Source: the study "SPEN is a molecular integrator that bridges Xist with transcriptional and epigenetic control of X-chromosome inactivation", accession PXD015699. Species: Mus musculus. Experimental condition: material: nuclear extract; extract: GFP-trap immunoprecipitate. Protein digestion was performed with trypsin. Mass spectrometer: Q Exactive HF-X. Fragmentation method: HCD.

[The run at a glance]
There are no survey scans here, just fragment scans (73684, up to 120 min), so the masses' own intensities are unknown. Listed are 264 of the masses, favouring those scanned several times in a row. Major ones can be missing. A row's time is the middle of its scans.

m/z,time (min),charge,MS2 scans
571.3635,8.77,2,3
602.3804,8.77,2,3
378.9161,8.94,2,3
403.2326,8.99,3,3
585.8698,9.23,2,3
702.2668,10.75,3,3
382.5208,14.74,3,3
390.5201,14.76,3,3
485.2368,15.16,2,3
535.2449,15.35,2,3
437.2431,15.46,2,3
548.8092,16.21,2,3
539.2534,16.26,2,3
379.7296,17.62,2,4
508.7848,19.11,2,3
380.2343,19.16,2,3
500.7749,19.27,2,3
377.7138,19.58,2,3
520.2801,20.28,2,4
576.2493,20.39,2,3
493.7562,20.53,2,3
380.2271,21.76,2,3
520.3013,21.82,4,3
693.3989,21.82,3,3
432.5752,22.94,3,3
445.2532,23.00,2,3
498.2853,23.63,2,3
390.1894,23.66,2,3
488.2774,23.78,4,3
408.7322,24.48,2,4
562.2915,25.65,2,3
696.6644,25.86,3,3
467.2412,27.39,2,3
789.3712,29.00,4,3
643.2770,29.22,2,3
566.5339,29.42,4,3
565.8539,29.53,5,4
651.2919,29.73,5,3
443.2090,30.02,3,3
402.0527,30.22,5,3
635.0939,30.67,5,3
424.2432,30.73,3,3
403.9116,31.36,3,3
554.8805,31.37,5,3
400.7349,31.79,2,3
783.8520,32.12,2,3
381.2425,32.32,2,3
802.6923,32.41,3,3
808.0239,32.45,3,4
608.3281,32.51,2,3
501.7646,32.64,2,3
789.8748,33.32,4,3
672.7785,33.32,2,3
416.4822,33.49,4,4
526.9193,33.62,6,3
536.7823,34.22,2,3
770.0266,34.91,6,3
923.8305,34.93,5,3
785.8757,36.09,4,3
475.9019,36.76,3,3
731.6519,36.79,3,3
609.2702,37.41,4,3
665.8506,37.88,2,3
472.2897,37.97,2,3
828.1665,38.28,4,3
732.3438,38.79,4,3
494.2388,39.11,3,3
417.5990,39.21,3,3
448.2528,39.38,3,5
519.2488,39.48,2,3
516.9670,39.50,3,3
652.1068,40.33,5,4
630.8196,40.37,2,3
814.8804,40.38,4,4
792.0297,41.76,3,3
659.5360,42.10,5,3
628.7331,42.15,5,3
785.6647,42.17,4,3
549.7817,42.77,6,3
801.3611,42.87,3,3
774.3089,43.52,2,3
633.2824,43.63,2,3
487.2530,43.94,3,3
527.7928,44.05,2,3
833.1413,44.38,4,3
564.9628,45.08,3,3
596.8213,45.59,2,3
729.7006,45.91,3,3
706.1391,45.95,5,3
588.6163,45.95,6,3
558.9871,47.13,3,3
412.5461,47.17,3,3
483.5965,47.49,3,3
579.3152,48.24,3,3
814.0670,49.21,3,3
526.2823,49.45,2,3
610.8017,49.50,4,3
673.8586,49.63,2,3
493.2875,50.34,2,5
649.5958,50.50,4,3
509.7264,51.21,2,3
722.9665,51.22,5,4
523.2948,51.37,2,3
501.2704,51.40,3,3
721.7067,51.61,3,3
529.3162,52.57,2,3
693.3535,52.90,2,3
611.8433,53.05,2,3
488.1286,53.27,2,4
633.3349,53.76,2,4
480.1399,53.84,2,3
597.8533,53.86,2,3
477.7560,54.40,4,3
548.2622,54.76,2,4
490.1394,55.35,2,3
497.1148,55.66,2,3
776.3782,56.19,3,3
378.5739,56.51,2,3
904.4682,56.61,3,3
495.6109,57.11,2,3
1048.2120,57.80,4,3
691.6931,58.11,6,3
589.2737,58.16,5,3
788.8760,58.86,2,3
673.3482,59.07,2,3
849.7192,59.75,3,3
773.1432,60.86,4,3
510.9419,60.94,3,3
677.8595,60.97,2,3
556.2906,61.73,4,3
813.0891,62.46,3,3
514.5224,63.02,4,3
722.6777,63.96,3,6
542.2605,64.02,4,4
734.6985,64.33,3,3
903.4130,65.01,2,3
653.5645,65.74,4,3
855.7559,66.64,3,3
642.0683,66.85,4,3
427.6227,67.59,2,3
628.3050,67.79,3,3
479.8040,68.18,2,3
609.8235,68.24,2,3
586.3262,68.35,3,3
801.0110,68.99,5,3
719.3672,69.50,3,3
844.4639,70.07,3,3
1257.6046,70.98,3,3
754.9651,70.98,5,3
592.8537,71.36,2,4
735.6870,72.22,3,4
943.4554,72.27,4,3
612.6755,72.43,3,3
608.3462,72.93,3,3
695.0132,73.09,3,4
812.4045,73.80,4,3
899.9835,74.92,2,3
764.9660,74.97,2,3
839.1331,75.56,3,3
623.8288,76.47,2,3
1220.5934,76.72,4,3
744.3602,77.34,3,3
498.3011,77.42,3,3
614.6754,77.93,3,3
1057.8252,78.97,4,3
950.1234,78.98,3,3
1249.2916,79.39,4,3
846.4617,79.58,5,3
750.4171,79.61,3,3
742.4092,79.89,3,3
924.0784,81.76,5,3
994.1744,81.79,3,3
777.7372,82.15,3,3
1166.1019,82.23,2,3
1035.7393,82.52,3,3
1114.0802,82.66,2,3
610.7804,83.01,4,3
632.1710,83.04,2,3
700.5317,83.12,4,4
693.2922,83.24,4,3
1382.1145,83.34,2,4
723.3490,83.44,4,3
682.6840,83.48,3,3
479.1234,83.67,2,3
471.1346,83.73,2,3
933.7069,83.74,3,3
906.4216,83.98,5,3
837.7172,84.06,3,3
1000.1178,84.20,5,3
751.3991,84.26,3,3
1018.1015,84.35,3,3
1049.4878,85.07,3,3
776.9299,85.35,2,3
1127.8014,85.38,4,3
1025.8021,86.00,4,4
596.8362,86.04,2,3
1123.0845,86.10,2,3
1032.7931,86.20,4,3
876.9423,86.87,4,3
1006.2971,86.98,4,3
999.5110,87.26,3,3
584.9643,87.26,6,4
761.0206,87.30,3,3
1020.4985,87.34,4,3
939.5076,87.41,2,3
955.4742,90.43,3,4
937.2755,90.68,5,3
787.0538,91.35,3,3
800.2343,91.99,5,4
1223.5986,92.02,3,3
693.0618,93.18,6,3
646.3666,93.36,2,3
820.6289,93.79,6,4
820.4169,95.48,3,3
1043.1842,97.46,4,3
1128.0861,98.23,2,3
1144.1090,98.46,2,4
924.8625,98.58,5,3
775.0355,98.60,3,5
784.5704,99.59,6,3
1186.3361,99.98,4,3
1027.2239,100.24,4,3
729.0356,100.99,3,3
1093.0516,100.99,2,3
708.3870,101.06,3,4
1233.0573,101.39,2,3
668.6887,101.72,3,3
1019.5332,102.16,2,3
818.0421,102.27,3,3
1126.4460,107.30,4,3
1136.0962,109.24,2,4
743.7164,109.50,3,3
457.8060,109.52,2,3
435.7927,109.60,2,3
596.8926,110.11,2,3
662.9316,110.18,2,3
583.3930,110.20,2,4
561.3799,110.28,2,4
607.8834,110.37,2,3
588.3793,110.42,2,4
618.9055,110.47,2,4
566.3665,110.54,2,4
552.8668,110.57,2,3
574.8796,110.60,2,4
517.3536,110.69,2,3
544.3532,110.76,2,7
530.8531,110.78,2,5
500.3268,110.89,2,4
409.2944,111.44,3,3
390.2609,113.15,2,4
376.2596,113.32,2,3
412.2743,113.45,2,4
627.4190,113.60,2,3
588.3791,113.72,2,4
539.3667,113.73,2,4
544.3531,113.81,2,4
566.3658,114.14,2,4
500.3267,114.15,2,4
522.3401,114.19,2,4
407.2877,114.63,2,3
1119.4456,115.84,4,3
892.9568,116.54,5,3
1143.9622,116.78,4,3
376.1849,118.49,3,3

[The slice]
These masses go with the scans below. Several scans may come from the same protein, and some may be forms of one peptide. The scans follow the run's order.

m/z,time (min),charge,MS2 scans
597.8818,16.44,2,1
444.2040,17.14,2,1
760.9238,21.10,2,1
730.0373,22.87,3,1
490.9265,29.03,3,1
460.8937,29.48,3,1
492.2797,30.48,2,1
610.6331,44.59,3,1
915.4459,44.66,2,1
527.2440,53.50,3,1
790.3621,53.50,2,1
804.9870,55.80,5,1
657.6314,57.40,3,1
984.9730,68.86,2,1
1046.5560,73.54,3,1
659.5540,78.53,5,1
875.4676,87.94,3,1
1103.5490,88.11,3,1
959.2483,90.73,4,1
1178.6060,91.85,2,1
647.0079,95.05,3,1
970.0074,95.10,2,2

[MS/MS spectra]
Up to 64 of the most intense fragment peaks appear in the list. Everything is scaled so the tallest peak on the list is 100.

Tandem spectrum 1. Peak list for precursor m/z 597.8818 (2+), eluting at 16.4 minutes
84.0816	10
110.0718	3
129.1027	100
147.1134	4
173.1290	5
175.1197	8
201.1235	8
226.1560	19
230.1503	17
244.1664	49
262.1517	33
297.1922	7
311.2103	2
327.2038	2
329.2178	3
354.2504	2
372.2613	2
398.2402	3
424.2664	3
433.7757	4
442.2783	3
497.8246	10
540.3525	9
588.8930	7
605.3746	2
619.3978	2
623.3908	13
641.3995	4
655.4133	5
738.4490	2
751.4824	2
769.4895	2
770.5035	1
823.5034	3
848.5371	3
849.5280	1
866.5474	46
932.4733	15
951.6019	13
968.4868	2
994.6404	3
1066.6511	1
Peak annotations:
129.1027  y1-18
244.1664  y2
866.5474  y8
226.1560  y2-18
230.1503  internal-TK
951.6019  b9
623.3908  y6-18
497.8246  y9^2+
84.0816  imm K-17
540.3525  y5
201.1235  b2
297.1922  internal-PAK
173.1290  a2
655.4133  b6
433.7757  y8^2+
147.1134  y1
641.3995  y6
848.5371  y8-18
994.6404  y9
398.2402  internal-KTPA
329.2178  b3
823.5034  b8
327.2038  internal-TKP
751.4824  y7-18
769.4895  y7
372.2613  y3
354.2504  y3-18
311.2103  b3-18
849.5280  y8-17
Call: VTKPKTPAKPK
Estimated confidence: 99%
Other candidates: none

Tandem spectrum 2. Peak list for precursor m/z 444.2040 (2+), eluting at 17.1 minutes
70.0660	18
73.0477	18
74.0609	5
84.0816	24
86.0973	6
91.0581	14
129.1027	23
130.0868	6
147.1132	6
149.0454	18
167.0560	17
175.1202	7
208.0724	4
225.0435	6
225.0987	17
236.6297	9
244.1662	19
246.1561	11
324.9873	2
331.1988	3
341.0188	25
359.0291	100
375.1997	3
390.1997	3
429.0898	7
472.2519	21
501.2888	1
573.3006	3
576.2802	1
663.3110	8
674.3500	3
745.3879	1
Peak annotations:
84.0816  imm K-17
129.1027  y1-18
225.0987  b2
663.3110  y5
147.1132  y1
130.0868  y1-17
390.1997  y3
576.2802  y4
Call: SHSWNEK
Estimated confidence: 90%
Other candidates: none
Likely also present: KEKTPATTPEAR (3+), giving y1 175.1202, y2 246.1561, y3 375.1997, y4 472.2519, y5 573.3006, y6 674.3500, y7 745.3879

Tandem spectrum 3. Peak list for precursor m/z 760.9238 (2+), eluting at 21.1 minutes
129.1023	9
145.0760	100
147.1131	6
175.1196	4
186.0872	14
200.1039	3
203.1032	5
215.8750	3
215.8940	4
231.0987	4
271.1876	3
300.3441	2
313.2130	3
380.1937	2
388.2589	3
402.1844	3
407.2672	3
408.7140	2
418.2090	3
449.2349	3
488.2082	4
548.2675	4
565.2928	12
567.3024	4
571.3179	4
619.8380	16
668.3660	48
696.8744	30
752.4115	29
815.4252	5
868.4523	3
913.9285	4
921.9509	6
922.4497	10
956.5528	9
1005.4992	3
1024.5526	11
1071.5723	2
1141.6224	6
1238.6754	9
Peak annotations:
752.4115  p-17^2+
565.2928  b4
956.5528  y8
129.1023  y1-18
147.1131  y1
567.3024  b9^2+
548.2675  b4-17
313.2130  b2
388.2589  y3
1071.5723  y9
Call: RRHDAQQLQQLK
Estimated confidence: 90%
Other candidates: none
Likely also present: ANPPPTKTPPASASGK (2+), giving b2 186.0872, b4 380.1937, y5 449.2349, y9 815.4252, y12 1141.6224, y13 1238.6754

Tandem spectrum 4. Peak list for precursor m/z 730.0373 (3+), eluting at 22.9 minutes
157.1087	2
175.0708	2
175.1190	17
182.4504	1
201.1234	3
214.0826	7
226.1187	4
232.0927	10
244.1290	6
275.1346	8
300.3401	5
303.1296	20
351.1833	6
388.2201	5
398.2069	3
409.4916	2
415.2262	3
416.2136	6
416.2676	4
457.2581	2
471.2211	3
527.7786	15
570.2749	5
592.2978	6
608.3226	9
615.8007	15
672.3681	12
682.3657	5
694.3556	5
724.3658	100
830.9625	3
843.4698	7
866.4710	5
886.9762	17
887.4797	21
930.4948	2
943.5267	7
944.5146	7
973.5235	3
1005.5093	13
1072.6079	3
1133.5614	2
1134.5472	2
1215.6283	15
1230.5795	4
Peak annotations:
724.3658  p-17^3+
175.1190  y1
527.7786  b10^2+
1005.5093  y8
592.2978  b11^2+
682.3657  y5
694.3556  y11^2+
416.2676  y3
1134.5472  y9
157.1087  y1-18
Call: [+42.0106]-SSGAGSRRPREPPEHELQR
Estimated confidence: 90%
Other candidates: none

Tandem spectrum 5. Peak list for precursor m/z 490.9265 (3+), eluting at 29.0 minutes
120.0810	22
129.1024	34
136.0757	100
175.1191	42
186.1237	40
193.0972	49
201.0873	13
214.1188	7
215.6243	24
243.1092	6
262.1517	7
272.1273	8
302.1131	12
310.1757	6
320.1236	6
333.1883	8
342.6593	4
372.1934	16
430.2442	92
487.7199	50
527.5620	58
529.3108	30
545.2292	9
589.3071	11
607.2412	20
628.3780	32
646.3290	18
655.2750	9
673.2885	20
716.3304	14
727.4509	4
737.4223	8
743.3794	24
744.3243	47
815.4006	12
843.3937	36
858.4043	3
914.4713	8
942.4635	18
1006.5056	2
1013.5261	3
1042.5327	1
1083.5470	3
Peak annotations:
430.2442  y4
744.3243  b7
175.1191  y1
843.3937  b8
628.3780  y6
529.3108  y5
215.6243  y4^2+
673.2885  b6
942.4635  b9
372.1934  a3
716.3304  a7
815.4006  a8
589.3071  b12-18^2+
655.2750  b6-18
333.1883  y3
914.4713  a9
727.4509  y7
Call: RNEESGAVVVPGTR
Estimated confidence: 99%
Other candidates: none

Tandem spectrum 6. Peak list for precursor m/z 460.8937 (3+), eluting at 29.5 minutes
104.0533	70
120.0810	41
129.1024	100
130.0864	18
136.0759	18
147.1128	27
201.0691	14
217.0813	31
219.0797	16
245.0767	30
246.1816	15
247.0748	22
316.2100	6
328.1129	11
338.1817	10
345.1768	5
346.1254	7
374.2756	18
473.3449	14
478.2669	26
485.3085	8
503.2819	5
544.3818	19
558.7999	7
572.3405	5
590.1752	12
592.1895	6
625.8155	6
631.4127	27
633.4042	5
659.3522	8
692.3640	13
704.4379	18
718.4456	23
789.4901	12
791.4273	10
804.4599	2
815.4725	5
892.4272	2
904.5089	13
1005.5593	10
Peak annotations:
129.1024  y1-18
104.0533  imm M
217.0813  internal-TD
245.0767  internal-DE
147.1128  y1
631.4127  y6
718.4456  y7
247.0748  b2
544.3818  y5
374.2756  y3
130.0864  y1-17
219.0797  a2
246.1816  y2
473.3449  y4
904.5089  y9
789.4901  y8
328.1129  internal-DET-18
1005.5593  y10
346.1254  internal-DET
558.7999  y11-18^2+
592.1895  b5
316.2100  y6^2+
503.2819  y10^2+
345.1768  internal-SSAV
Call: MDETDASSAVKVK
Estimated confidence: 99%
Other candidates: none

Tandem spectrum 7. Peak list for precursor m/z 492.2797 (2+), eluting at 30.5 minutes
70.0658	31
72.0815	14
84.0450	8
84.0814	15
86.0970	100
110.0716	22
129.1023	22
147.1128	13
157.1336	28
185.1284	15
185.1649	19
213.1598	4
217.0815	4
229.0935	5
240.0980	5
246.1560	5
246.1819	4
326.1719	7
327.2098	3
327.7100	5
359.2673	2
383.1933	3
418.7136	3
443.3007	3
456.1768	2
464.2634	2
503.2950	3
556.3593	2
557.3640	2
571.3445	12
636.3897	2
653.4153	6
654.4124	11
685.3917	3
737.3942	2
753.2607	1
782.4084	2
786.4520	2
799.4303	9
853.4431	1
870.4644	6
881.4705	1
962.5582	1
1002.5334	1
Peak annotations:
86.0970  imm L/I
70.0658  imm P
157.1336  a2
129.1023  y1-18
185.1649  internal-IV-28
185.1284  b2
84.0814  imm K-17
72.0815  imm V
147.1128  y1
571.3445  y5
799.4303  y7
326.1719  internal-PDI
870.4644  y8
229.0935  internal-NN
213.1598  internal-IV
246.1819  y2
685.3917  y6
359.2673  y3
782.4084  y7-17
853.4431  y8-17
Call: LANNPDIVK
Estimated confidence: 99%
Other candidates: none

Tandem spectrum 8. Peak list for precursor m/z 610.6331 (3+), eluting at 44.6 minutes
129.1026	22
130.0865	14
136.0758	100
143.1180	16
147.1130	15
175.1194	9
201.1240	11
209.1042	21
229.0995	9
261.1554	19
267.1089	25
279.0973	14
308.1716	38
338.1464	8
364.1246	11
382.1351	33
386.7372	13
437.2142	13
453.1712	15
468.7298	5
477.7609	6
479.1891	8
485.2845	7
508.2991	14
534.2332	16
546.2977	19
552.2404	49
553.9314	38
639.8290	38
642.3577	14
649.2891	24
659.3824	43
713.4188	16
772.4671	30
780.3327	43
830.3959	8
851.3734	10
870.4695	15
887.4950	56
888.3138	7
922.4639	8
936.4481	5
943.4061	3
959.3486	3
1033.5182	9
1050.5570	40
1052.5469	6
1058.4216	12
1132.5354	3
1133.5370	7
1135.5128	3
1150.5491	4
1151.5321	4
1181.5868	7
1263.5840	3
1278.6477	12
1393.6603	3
Peak annotations:
136.0758  imm Y
887.4950  y7
552.2404  b5
659.3824  y5
780.3327  b7
1050.5570  y8
553.9314  y13^3+
639.8290  y10^2+
308.1716  b3
382.1351  internal-HED
772.4671  y6
267.1089  internal-HE
649.2891  b6
129.1026  y1-18
209.1042  internal-AH
261.1554  y2
546.2977  y4
534.2332  b5-18
143.1180  a2
870.4695  y7-17
147.1130  y1
453.1712  internal-AHED
130.0865  y1-17
642.3577  y5-17
279.0973  internal-YD
437.2142  b4
386.7372  y6^2+
1278.6477  y10
1058.4216  b9
364.1246  internal-HED-18
229.0995  internal-PM
338.1464  internal-AHE
479.1891  internal-HEDP
830.3959  y13^2+
1181.5868  y9
943.4061  b8
Call: VAHEDPMYDIIRENK
Estimated confidence: 99%
Other candidates: none

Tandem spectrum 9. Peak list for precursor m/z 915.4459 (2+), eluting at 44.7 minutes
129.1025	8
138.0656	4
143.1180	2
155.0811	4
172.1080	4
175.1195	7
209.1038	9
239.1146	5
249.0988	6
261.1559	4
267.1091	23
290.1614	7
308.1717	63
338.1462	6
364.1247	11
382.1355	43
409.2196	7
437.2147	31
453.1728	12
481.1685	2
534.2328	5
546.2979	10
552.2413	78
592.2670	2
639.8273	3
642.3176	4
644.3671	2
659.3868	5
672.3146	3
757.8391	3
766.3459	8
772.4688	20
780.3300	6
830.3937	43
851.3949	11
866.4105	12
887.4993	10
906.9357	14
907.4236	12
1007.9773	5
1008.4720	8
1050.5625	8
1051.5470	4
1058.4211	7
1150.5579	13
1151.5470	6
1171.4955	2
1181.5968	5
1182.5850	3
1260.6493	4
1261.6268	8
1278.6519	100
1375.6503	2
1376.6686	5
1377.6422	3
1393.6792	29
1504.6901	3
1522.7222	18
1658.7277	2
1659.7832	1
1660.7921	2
Same neutral mass as scan 8, at another charge and at about the same time. Recurring here: that scan's y5, y6, y7, y8, y9, y10, y10^2+ and y13^2+.
Peak annotations:
1278.6519  y10
552.2413  b5
308.1717  b3
382.1355  internal-HED
830.3937  y13^2+
437.2147  b4
1393.6792  y11
267.1091  internal-HE
772.4688  y6
1522.7222  y12
906.9357  p-17^2+
453.1728  internal-AHED
364.1247  internal-HED-18
546.2979  y4
887.4993  y7
209.1038  internal-AH
1050.5625  y8
129.1025  y1-18
1261.6268  y10-17
290.1614  b3-18
409.2196  a4
1058.4211  b9
249.0988  internal-HE-18
338.1462  internal-AHE
780.3300  b7
239.1146  internal-HE-28
534.2328  b5-18
1181.5968  y9
659.3868  y5
261.1559  y2
1260.6493  y10-18
639.8273  y10^2+
143.1180  a2
1660.7921  y13 iso1
1659.7832  y13
Call: VAHEDPMYDIIRENK
Estimated confidence: 99%
Other candidates: none

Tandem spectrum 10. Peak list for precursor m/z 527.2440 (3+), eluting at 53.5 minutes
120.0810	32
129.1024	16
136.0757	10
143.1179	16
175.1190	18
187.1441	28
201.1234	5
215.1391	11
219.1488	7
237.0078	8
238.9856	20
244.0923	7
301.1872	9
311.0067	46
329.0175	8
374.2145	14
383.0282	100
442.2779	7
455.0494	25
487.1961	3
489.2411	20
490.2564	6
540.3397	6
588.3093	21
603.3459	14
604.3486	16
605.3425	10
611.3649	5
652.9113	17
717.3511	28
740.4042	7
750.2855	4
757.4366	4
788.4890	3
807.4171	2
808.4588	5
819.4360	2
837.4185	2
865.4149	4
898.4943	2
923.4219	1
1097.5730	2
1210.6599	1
Peak annotations:
120.0810  imm F
717.3511  y6
588.3093  y5
489.2411  y4
175.1190  y1
374.2145  y3
750.2855  b7
Call: MDQFGNGLEVDQAR
Estimated confidence: 90%
Other candidates: none

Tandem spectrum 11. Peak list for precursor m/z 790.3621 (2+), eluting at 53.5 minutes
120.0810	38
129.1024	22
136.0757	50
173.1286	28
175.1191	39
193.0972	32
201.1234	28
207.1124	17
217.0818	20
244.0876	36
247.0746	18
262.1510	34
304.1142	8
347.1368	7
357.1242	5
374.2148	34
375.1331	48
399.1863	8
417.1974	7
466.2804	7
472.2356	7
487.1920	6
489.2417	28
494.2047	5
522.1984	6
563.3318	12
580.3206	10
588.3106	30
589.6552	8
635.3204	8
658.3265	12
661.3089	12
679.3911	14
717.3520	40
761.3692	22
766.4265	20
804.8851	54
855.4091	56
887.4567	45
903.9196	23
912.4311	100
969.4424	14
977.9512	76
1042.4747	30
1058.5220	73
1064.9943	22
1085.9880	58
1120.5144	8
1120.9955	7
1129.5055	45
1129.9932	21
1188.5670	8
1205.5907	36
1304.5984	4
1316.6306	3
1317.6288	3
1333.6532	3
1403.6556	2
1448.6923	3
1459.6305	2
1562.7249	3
Same neutral mass as scan 10, in a different charge state and at about the same time. Recurring here: that scan's y1, y3, y4, y5 and y6.
Peak annotations:
1058.5220  y10
375.1331  b3
887.4567  y8
717.3520  y6
175.1191  y1
120.0810  imm F
1205.5907  y11
374.2148  y3
588.3106  y5
489.2417  y4
247.0746  b2
658.3265  y12-18^2+
1188.5670  y11-17
347.1368  a3
522.1984  b4
494.2047  a4
357.1242  b3-18
1317.6288  y12-17 iso1
1316.6306  y12-17
1333.6532  y12
Call: MDQFGNGLEVDQAR
Estimated confidence: 99%
Other candidates: none

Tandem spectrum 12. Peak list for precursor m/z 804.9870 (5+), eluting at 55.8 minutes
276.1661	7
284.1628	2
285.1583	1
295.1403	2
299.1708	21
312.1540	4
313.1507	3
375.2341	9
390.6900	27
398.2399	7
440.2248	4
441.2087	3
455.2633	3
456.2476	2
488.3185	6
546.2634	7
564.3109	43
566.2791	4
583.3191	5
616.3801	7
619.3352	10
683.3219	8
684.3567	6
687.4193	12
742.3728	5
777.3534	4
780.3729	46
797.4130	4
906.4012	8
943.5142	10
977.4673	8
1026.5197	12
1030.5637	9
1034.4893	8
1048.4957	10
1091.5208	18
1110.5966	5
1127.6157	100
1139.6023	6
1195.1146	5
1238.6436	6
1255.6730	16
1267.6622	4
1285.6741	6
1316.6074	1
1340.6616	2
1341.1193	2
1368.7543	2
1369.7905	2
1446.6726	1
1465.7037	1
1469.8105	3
Peak annotations:
780.3729  y7
390.6900  y7^2+
1091.5208  y10
1034.4893  b8
906.4012  b7
683.3219  y6
977.4673  b25^3+
546.2634  y10^2+
566.2791  b9^2+
312.1540  internal-PDV
777.3534  b6
440.2248  y8^2+
456.2476  internal-ETKP
1465.7037  b25^2+
Call: HLESFYEKPPPGFIKEDETKPEDCIPDVPGNEHAR
Estimated confidence: 60%
Other candidates: none
Likely also present: GLQVGQTSTATIQPSQQAQIVTR (3+), giving y2 276.1661, b3 299.1708, y3 375.2341, b4 398.2399, b5 455.2633, y4 488.3185, b6 583.3191, y5 616.3801, y9 1030.5637, y10 1127.6157, y11 1255.6730, b13 1285.6741, y12 1368.7543, y13 1469.8105

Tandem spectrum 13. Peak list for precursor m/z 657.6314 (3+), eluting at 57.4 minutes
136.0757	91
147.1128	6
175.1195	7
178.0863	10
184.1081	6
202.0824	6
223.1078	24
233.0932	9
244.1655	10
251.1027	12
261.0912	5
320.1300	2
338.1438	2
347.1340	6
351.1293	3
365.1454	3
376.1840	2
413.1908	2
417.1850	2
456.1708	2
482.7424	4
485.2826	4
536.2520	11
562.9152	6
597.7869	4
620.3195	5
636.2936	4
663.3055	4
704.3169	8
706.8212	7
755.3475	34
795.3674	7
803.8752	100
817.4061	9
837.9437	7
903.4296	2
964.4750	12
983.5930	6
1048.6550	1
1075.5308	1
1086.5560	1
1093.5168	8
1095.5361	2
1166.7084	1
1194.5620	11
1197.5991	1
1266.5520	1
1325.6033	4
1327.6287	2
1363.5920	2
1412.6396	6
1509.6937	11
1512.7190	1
Peak annotations:
803.8752  y14^2+
136.0757  imm Y
755.3475  y13^2+
223.1078  a2
251.1027  b2
1194.5620  y10
1509.6937  y13
536.2520  y14^3+
233.0932  b2-18
1093.5168  y9-18
795.3674  y14-17^2+
706.8212  y12^2+
147.1128  y1
202.0824  internal-SN
347.1340  b3-18
1412.6396  y12
663.3055  y11^2+
597.7869  y10^2+
1325.6033  y11
365.1454  b3
Call: YSNPPSMT[-18.0106]EFLCKQCP[+15.9949]K
Estimated confidence: 50%
Other candidates: YSNPPSM[+15.9949]T[-18.0106]EFLCKQCPK (confidence 35%)

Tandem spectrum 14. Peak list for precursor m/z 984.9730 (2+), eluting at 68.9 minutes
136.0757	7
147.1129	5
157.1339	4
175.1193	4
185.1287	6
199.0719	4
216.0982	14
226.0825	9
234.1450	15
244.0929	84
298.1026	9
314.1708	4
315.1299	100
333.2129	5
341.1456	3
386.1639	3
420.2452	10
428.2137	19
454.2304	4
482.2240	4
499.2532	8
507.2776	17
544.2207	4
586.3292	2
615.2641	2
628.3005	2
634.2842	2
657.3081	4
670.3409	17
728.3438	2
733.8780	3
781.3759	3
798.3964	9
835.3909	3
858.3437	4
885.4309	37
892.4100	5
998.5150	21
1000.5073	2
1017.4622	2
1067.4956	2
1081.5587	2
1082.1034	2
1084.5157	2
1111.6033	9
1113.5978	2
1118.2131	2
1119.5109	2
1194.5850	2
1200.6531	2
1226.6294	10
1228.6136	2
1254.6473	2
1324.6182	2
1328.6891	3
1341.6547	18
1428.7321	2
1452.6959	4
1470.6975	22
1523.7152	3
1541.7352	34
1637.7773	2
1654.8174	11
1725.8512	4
Peak annotations:
315.1299  b3
244.0929  b2
885.4309  y8
1541.7352  y14
1470.6975  y13
998.5150  y9
428.2137  b4
1341.6547  y12
670.3409  y6
507.2776  y5
234.1450  y2
216.0982  a2
1654.8174  y15
1226.6294  y11
420.2452  y4
1111.6033  y10
226.0825  b2-18
798.3964  y7
298.1026  b3-17
499.2532  b5
136.0757  imm Y
185.1287  internal-AL
147.1129  y1
333.2129  y3
858.3437  b8
1725.8512  y16
482.2240  b5-17
314.1708  internal-EAL
157.1339  internal-AL-28
1452.6959  y13-18
781.3759  y7-17
1523.7152  y14-18
1084.5157  b10
628.3005  b6
1324.6182  y12-17
1067.4956  b10-17
1637.7773  y15-17
Call: NEALAEDDLLSQYSSVSK
Estimated confidence: 99%
Other candidates: none

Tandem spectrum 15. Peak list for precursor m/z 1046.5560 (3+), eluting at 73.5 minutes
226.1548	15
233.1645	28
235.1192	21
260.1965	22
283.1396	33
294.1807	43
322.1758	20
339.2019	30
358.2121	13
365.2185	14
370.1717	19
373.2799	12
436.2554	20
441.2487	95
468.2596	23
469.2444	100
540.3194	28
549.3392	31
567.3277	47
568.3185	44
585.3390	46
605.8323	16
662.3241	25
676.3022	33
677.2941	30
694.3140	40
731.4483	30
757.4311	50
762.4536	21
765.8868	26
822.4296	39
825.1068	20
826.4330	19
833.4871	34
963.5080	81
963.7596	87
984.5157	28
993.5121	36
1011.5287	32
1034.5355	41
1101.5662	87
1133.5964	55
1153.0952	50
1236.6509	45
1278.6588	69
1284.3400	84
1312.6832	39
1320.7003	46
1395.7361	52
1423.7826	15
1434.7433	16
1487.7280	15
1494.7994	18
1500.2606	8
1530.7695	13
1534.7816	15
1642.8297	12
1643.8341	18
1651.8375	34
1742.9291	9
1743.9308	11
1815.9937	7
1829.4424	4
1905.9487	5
Peak annotations:
1133.5964  y9
1395.7361  y11
1153.0952  y20^2+
757.4311  y6
1034.5355  y8
822.4296  b16^2+
833.4871  b8
1011.5287  y17^2+
765.8868  b15^2+
762.4536  b7
322.1758  y5-17^2+
1494.7994  y12
1530.7695  b15
1743.9308  b17 iso1
1742.9291  b17
Call: LVEGILHAPDAGWGNLVYVVNYPKDNKR
Estimated confidence: 90%
Other candidates: none

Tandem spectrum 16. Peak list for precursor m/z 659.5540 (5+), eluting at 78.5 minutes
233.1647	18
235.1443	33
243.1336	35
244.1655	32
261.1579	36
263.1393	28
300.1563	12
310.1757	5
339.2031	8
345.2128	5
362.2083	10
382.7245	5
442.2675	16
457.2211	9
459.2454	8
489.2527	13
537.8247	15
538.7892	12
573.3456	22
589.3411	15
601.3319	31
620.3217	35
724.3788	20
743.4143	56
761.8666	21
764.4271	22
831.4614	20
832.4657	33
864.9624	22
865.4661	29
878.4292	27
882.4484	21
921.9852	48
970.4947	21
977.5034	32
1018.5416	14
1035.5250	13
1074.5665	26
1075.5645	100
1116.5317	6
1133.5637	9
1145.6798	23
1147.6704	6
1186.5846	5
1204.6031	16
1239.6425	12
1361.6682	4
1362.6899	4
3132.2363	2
Peak annotations:
743.4143  b15^2+
921.9852  b18^2+
261.1579  y2
620.3217  y10^2+
977.5034  y8
601.3319  y5
865.4661  b17^2+ iso1
878.4292  y7
1145.6798  b11
864.9624  b17^2+
573.3456  b11^2+
537.8247  b10^2+
489.2527  y8^2+
1239.6425  y10
538.7892  y9^2+
362.2083  internal-VYV
Call: GVRLVEGILHAPDAGWGNLVYVVNYPKDNK
Estimated confidence: 90%
Other candidates: none
Likely also present: LEGWELFPTPK (2+), giving b2 243.1336, y2 244.1655, b3 300.1563, y3 345.2128, y4 442.2675, y7 831.4614, y9 1074.5665

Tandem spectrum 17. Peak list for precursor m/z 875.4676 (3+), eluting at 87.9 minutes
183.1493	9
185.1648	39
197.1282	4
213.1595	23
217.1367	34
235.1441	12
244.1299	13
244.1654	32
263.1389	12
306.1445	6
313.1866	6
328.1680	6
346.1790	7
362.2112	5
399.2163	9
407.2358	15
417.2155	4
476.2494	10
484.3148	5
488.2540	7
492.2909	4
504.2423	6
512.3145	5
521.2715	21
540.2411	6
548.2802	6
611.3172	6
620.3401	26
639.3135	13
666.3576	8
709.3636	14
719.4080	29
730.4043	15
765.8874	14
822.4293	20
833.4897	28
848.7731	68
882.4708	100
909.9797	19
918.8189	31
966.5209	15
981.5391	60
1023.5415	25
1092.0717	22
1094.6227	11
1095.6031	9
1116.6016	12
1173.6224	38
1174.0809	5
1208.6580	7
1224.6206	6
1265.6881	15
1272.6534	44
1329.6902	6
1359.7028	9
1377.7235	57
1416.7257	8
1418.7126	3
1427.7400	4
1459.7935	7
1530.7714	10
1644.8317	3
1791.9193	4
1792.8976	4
Compared with scan 15, this peptide measures about 513.27 Da lighter. Shared peaks include that scan's b8, b15, b15^2+ and b16^2+. Shifted by that mass: scan 15's y6 to 244.1654 (y2 here), y8 to 521.2715 (y4 here), y9 to 620.3401 (y5 here), y11 to 882.4708 (y7 here), y12 to 981.5391 (y8 here).
Peak annotations:
882.4708  y7
981.5391  y8
185.1648  a2
1173.6224  b12
244.1654  y2
719.4080  y6
833.4897  b8
620.3401  y5
213.1595  b2
521.2715  y4
822.4293  b16^2+
1265.6881  y11
765.8874  b15^2+
263.1389  internal-VY
235.1441  internal-VY-28
1116.6016  b11
1094.6227  y9
1530.7714  b15
476.2494  internal-YVVN
1359.7028  b13
1416.7257  b14
1208.6580  y10
504.2423  y4-17
313.1866  internal-VVN
1791.9193  y16
Call: LVEGILHAPDAGWGNLVYVVNYPK
Estimated confidence: 99%
Other candidates: none

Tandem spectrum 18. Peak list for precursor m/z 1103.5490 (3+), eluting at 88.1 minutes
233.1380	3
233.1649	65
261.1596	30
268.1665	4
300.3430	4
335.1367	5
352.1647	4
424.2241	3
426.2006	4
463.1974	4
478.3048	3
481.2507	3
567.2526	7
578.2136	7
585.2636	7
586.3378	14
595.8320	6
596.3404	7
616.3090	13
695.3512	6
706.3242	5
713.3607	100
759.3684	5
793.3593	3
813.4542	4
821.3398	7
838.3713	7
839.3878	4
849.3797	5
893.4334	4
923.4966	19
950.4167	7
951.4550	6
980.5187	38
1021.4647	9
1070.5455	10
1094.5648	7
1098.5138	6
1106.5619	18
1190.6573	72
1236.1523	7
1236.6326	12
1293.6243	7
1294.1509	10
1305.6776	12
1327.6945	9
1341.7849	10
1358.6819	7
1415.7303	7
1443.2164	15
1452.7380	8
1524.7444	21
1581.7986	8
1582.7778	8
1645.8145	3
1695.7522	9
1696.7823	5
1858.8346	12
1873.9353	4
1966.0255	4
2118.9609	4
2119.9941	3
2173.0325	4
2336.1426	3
Peak annotations:
713.3607  y6
1190.6573  y11
233.1649  a2
980.5187  y9
261.1596  b2
1524.7444  y27^2+
923.4966  y8
1443.2164  y26^2+
616.3090  y5
1305.6776  y12
1070.5455  y19^2+
1581.7986  y14
1452.7380  y13
567.2526  internal-PPGWE
1293.6243  y23^2+
1236.1523  y22^2+
821.3398  b7-17
838.3713  b7
695.3512  y6-18
1098.5138  b9
595.8320  y11^2+
951.4550  b8
335.1367  internal-YGN
706.3242  b6-17
268.1665  internal-PLG
2118.9609  b18
478.3048  internal-PLGPL
424.2241  b3
481.2507  b4
Call: FIYGNQDLFATSQNKEFDPLGPLPPGWEK
Estimated confidence: 99%
Other candidates: none

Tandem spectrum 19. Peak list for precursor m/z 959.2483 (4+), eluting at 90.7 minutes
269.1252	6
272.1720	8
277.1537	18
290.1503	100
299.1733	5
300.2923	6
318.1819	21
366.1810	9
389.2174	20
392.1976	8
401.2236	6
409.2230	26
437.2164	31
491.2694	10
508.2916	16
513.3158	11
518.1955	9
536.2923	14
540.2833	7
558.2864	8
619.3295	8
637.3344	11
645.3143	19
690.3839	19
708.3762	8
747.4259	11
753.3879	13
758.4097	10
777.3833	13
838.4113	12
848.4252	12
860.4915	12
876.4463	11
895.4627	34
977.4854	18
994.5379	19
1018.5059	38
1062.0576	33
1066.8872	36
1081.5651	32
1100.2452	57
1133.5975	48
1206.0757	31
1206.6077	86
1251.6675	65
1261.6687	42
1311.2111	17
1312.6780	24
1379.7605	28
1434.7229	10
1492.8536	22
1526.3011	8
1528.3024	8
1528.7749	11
Peak annotations:
290.1503  b3
1251.6675  y12
1100.2452  y31^3+
1261.6687  y24^2+
895.4627  y8
1062.0576  y20^2+
1081.5651  y10
437.2164  b4
1379.7605  y13
409.2230  a4
1312.6780  b12
1492.8536  y14
318.1819  internal-AFV
994.5379  y9
690.3839  y13^2+
645.3143  y6
1311.2111  y25^2+
508.2916  a5
536.2923  b5
637.3344  b6
758.4097  y7
366.1810  internal-FAF
619.3295  b6-18
708.3762  y20^3+
558.2864  y5
540.2833  y5-18
299.1733  internal-VAQ
Call: AFAFVTFADDKVAQSLCGEDLIIKGISVHISNAEPK
Estimated confidence: 90%
Other candidates: none

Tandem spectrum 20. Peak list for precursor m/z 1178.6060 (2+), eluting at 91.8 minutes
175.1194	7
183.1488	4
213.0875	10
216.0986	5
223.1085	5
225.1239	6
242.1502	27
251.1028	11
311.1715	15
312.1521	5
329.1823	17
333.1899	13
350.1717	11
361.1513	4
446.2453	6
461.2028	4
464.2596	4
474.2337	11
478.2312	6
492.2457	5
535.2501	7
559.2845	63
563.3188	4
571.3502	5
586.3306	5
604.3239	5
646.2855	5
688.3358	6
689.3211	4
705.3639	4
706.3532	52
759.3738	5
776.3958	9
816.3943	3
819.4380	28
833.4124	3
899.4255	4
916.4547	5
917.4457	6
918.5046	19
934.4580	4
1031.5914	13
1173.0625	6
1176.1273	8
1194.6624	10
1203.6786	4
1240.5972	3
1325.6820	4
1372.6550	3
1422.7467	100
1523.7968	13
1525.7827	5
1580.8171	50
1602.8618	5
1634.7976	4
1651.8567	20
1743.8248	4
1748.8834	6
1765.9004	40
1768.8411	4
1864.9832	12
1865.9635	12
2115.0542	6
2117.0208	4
Peak annotations:
1422.7467  y12
559.2845  y5
706.3532  y6
1580.8171  y14
1765.9004  y16
819.4380  y7
242.1502  b2
1651.8567  y15
918.5046  y8
329.1823  b3
311.1715  b3-18
1523.7968  y13
333.1899  y3
1031.5914  y9
474.2337  b4-18
251.1028  internal-SY
350.1717  internal-SYV
1194.6624  y10
776.3958  b7
175.1194  y1
688.3358  b6-17
478.2312  internal-QSYV
2115.0542  y19
225.1239  b2-17
1748.8834  y16-17
917.4457  b9-17
492.2457  b4
916.4547  b9-18
312.1521  b3-17
216.0986  internal-QS
223.1085  internal-SY-28
759.3738  b7-17
689.3211  y6-17
934.4580  b9
705.3639  b6
833.4124  b8
816.3943  b8-17
Call: LQSYVNAGTPMYLVIFPEGTR
Estimated confidence: 99%
Other candidates: none

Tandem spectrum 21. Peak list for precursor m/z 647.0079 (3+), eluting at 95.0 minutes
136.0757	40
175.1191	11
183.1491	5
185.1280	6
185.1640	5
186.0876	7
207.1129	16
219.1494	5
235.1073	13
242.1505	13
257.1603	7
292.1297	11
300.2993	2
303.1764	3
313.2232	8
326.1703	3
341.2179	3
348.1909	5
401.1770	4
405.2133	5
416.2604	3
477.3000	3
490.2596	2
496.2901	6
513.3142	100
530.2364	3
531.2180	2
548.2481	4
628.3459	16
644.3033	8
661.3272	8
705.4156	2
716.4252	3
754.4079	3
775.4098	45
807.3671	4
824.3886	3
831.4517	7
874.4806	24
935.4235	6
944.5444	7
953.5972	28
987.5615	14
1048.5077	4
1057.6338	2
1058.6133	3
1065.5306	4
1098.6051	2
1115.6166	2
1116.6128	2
Peak annotations:
513.3142  y4
775.4098  y6
136.0757  imm Y
874.4806  y7
628.3459  y5
987.5615  y8
242.1505  internal-QL
175.1191  y1
292.1297  internal-YQ
661.3272  b6
644.3033  b6-17
186.0876  b2
257.1603  y4^2+
496.2901  y4-17
935.4235  b8-17
405.2133  internal-LYQ
548.2481  b5
807.3671  b7-17
401.1770  b4
1065.5306  b9
1048.5077  b9-17
303.1764  y2
824.3886  b7
326.1703  internal-DPI
530.2364  b5-18
416.2604  y3
341.2179  internal-QLV
1098.6051  y9-17
1116.6128  y9 iso1
1115.6166  y9
531.2180  b5-17
Call: ANNTFLYQLVFDPIQR
Estimated confidence: 99%
Other candidates: none

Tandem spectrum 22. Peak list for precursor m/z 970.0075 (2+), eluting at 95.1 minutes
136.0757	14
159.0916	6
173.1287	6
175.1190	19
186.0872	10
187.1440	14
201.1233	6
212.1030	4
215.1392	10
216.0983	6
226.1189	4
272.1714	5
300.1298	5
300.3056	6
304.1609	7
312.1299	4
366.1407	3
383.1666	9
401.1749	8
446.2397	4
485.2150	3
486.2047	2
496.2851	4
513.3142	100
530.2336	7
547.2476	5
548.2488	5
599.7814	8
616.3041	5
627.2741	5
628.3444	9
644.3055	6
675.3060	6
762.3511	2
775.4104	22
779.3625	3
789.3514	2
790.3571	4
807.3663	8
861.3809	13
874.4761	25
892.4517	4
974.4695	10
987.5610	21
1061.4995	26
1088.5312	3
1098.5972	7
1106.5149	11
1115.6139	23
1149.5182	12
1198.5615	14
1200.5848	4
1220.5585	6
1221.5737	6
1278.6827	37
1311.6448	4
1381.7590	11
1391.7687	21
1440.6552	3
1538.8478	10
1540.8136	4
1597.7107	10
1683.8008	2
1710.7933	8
Same neutral mass as scan 21, in a different charge state and at about the same time. Recurring here: that scan's b5, y1, y4, y5, y6, y7, y8 and y9.
Peak annotations:
513.3142  y4
1278.6827  y10
874.4761  y7
1115.6139  y9
775.4104  y6
1391.7687  y11
987.5610  y8
175.1190  y1
136.0757  imm Y
186.0872  b2
1538.8478  y12
628.3444  y5
383.1666  b4-18
807.3663  b7-17
401.1749  b4
1098.5972  y9-17
530.2336  b5-18
216.0983  internal-NT
644.3055  b6-17
548.2488  b5
300.1298  b3
496.2851  y4-17
Call: ANNTFLYQLVFDPIQR
Estimated confidence: 99%
Other candidates: none

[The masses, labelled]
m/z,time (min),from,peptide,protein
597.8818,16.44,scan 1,VTKPKTPAKPK,H1-1
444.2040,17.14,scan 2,SHSWNEK,Exo1
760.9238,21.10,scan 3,RRHDAQQLQQLK,rp9
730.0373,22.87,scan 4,[+42.0106]-SSGAGSRRPREPPEHELQR,rp9
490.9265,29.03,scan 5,RNEESGAVVVPGTR,Exo1
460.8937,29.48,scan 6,MDETDASSAVKVK,Tardbp
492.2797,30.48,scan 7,LANNPDIVK,Exo1
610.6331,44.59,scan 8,VAHEDPMYDIIRENK,rp9
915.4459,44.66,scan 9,VAHEDPMYDIIRENK,rp9
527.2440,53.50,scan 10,MDQFGNGLEVDQAR,Exo1
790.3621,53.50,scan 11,MDQFGNGLEVDQAR,Exo1
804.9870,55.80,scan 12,HLESFYEKPPPGFIKEDETKPEDCIPDVPGNEHAR (uncertain),"rp9, if the peptide is right"
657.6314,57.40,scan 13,YSNPPSMT[-18.0106]EFLCKQCP[+15.9949]K (site uncertain),Agpat5
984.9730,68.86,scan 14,NEALAEDDLLSQYSSVSK,Exo1
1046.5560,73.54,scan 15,LVEGILHAPDAGWGNLVYVVNYPKDNKR,Tardbp
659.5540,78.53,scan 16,GVRLVEGILHAPDAGWGNLVYVVNYPKDNK,Tardbp
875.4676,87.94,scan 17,LVEGILHAPDAGWGNLVYVVNYPK,Tardbp
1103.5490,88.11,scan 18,FIYGNQDLFATSQNKEFDPLGPLPPGWEK,Itch
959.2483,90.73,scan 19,AFAFVTFADDKVAQSLCGEDLIIKGISVHISNAEPK,Tardbp
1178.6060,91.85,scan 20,LQSYVNAGTPMYLVIFPEGTR,Agpat5
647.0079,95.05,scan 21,ANNTFLYQLVFDPIQR,Exo1
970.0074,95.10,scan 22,ANNTFLYQLVFDPIQR,Exo1

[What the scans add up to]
- Scans 2, 5, 7, 10, 11, 14, 21 and 22: 6 peptides of Exonuclease 1 (Exo1, Q9QZ11). These scans cover residues 186-199, 244-252, 278-293, 352-358, 421-438 and 488-501 of its 837 residues.
- Scans 3, 4, 8 and 9: 3 peptides of Retinitis pigmentosa 9 protein homolog (rp9, P97762). These scans cover residues 2-20, 27-38 and 127-141 of its 213 residues. Scan 12 may belong here too.
- Scans 6, 15, 16, 17 and 19: 5 peptides of TAR DNA-binding protein 43 (Tardbp, Q921F2). These scans cover residues 53-83, 85-97 and 228-263 of its 414 residues.
- Scans 13 and 20: 2 peptides of 1-acyl-sn-glycerol-3-phosphate acyltransferase epsilon (Agpat5, Q9D1E8). These scans cover residues 156-176 and 242-258 of its 365 residues.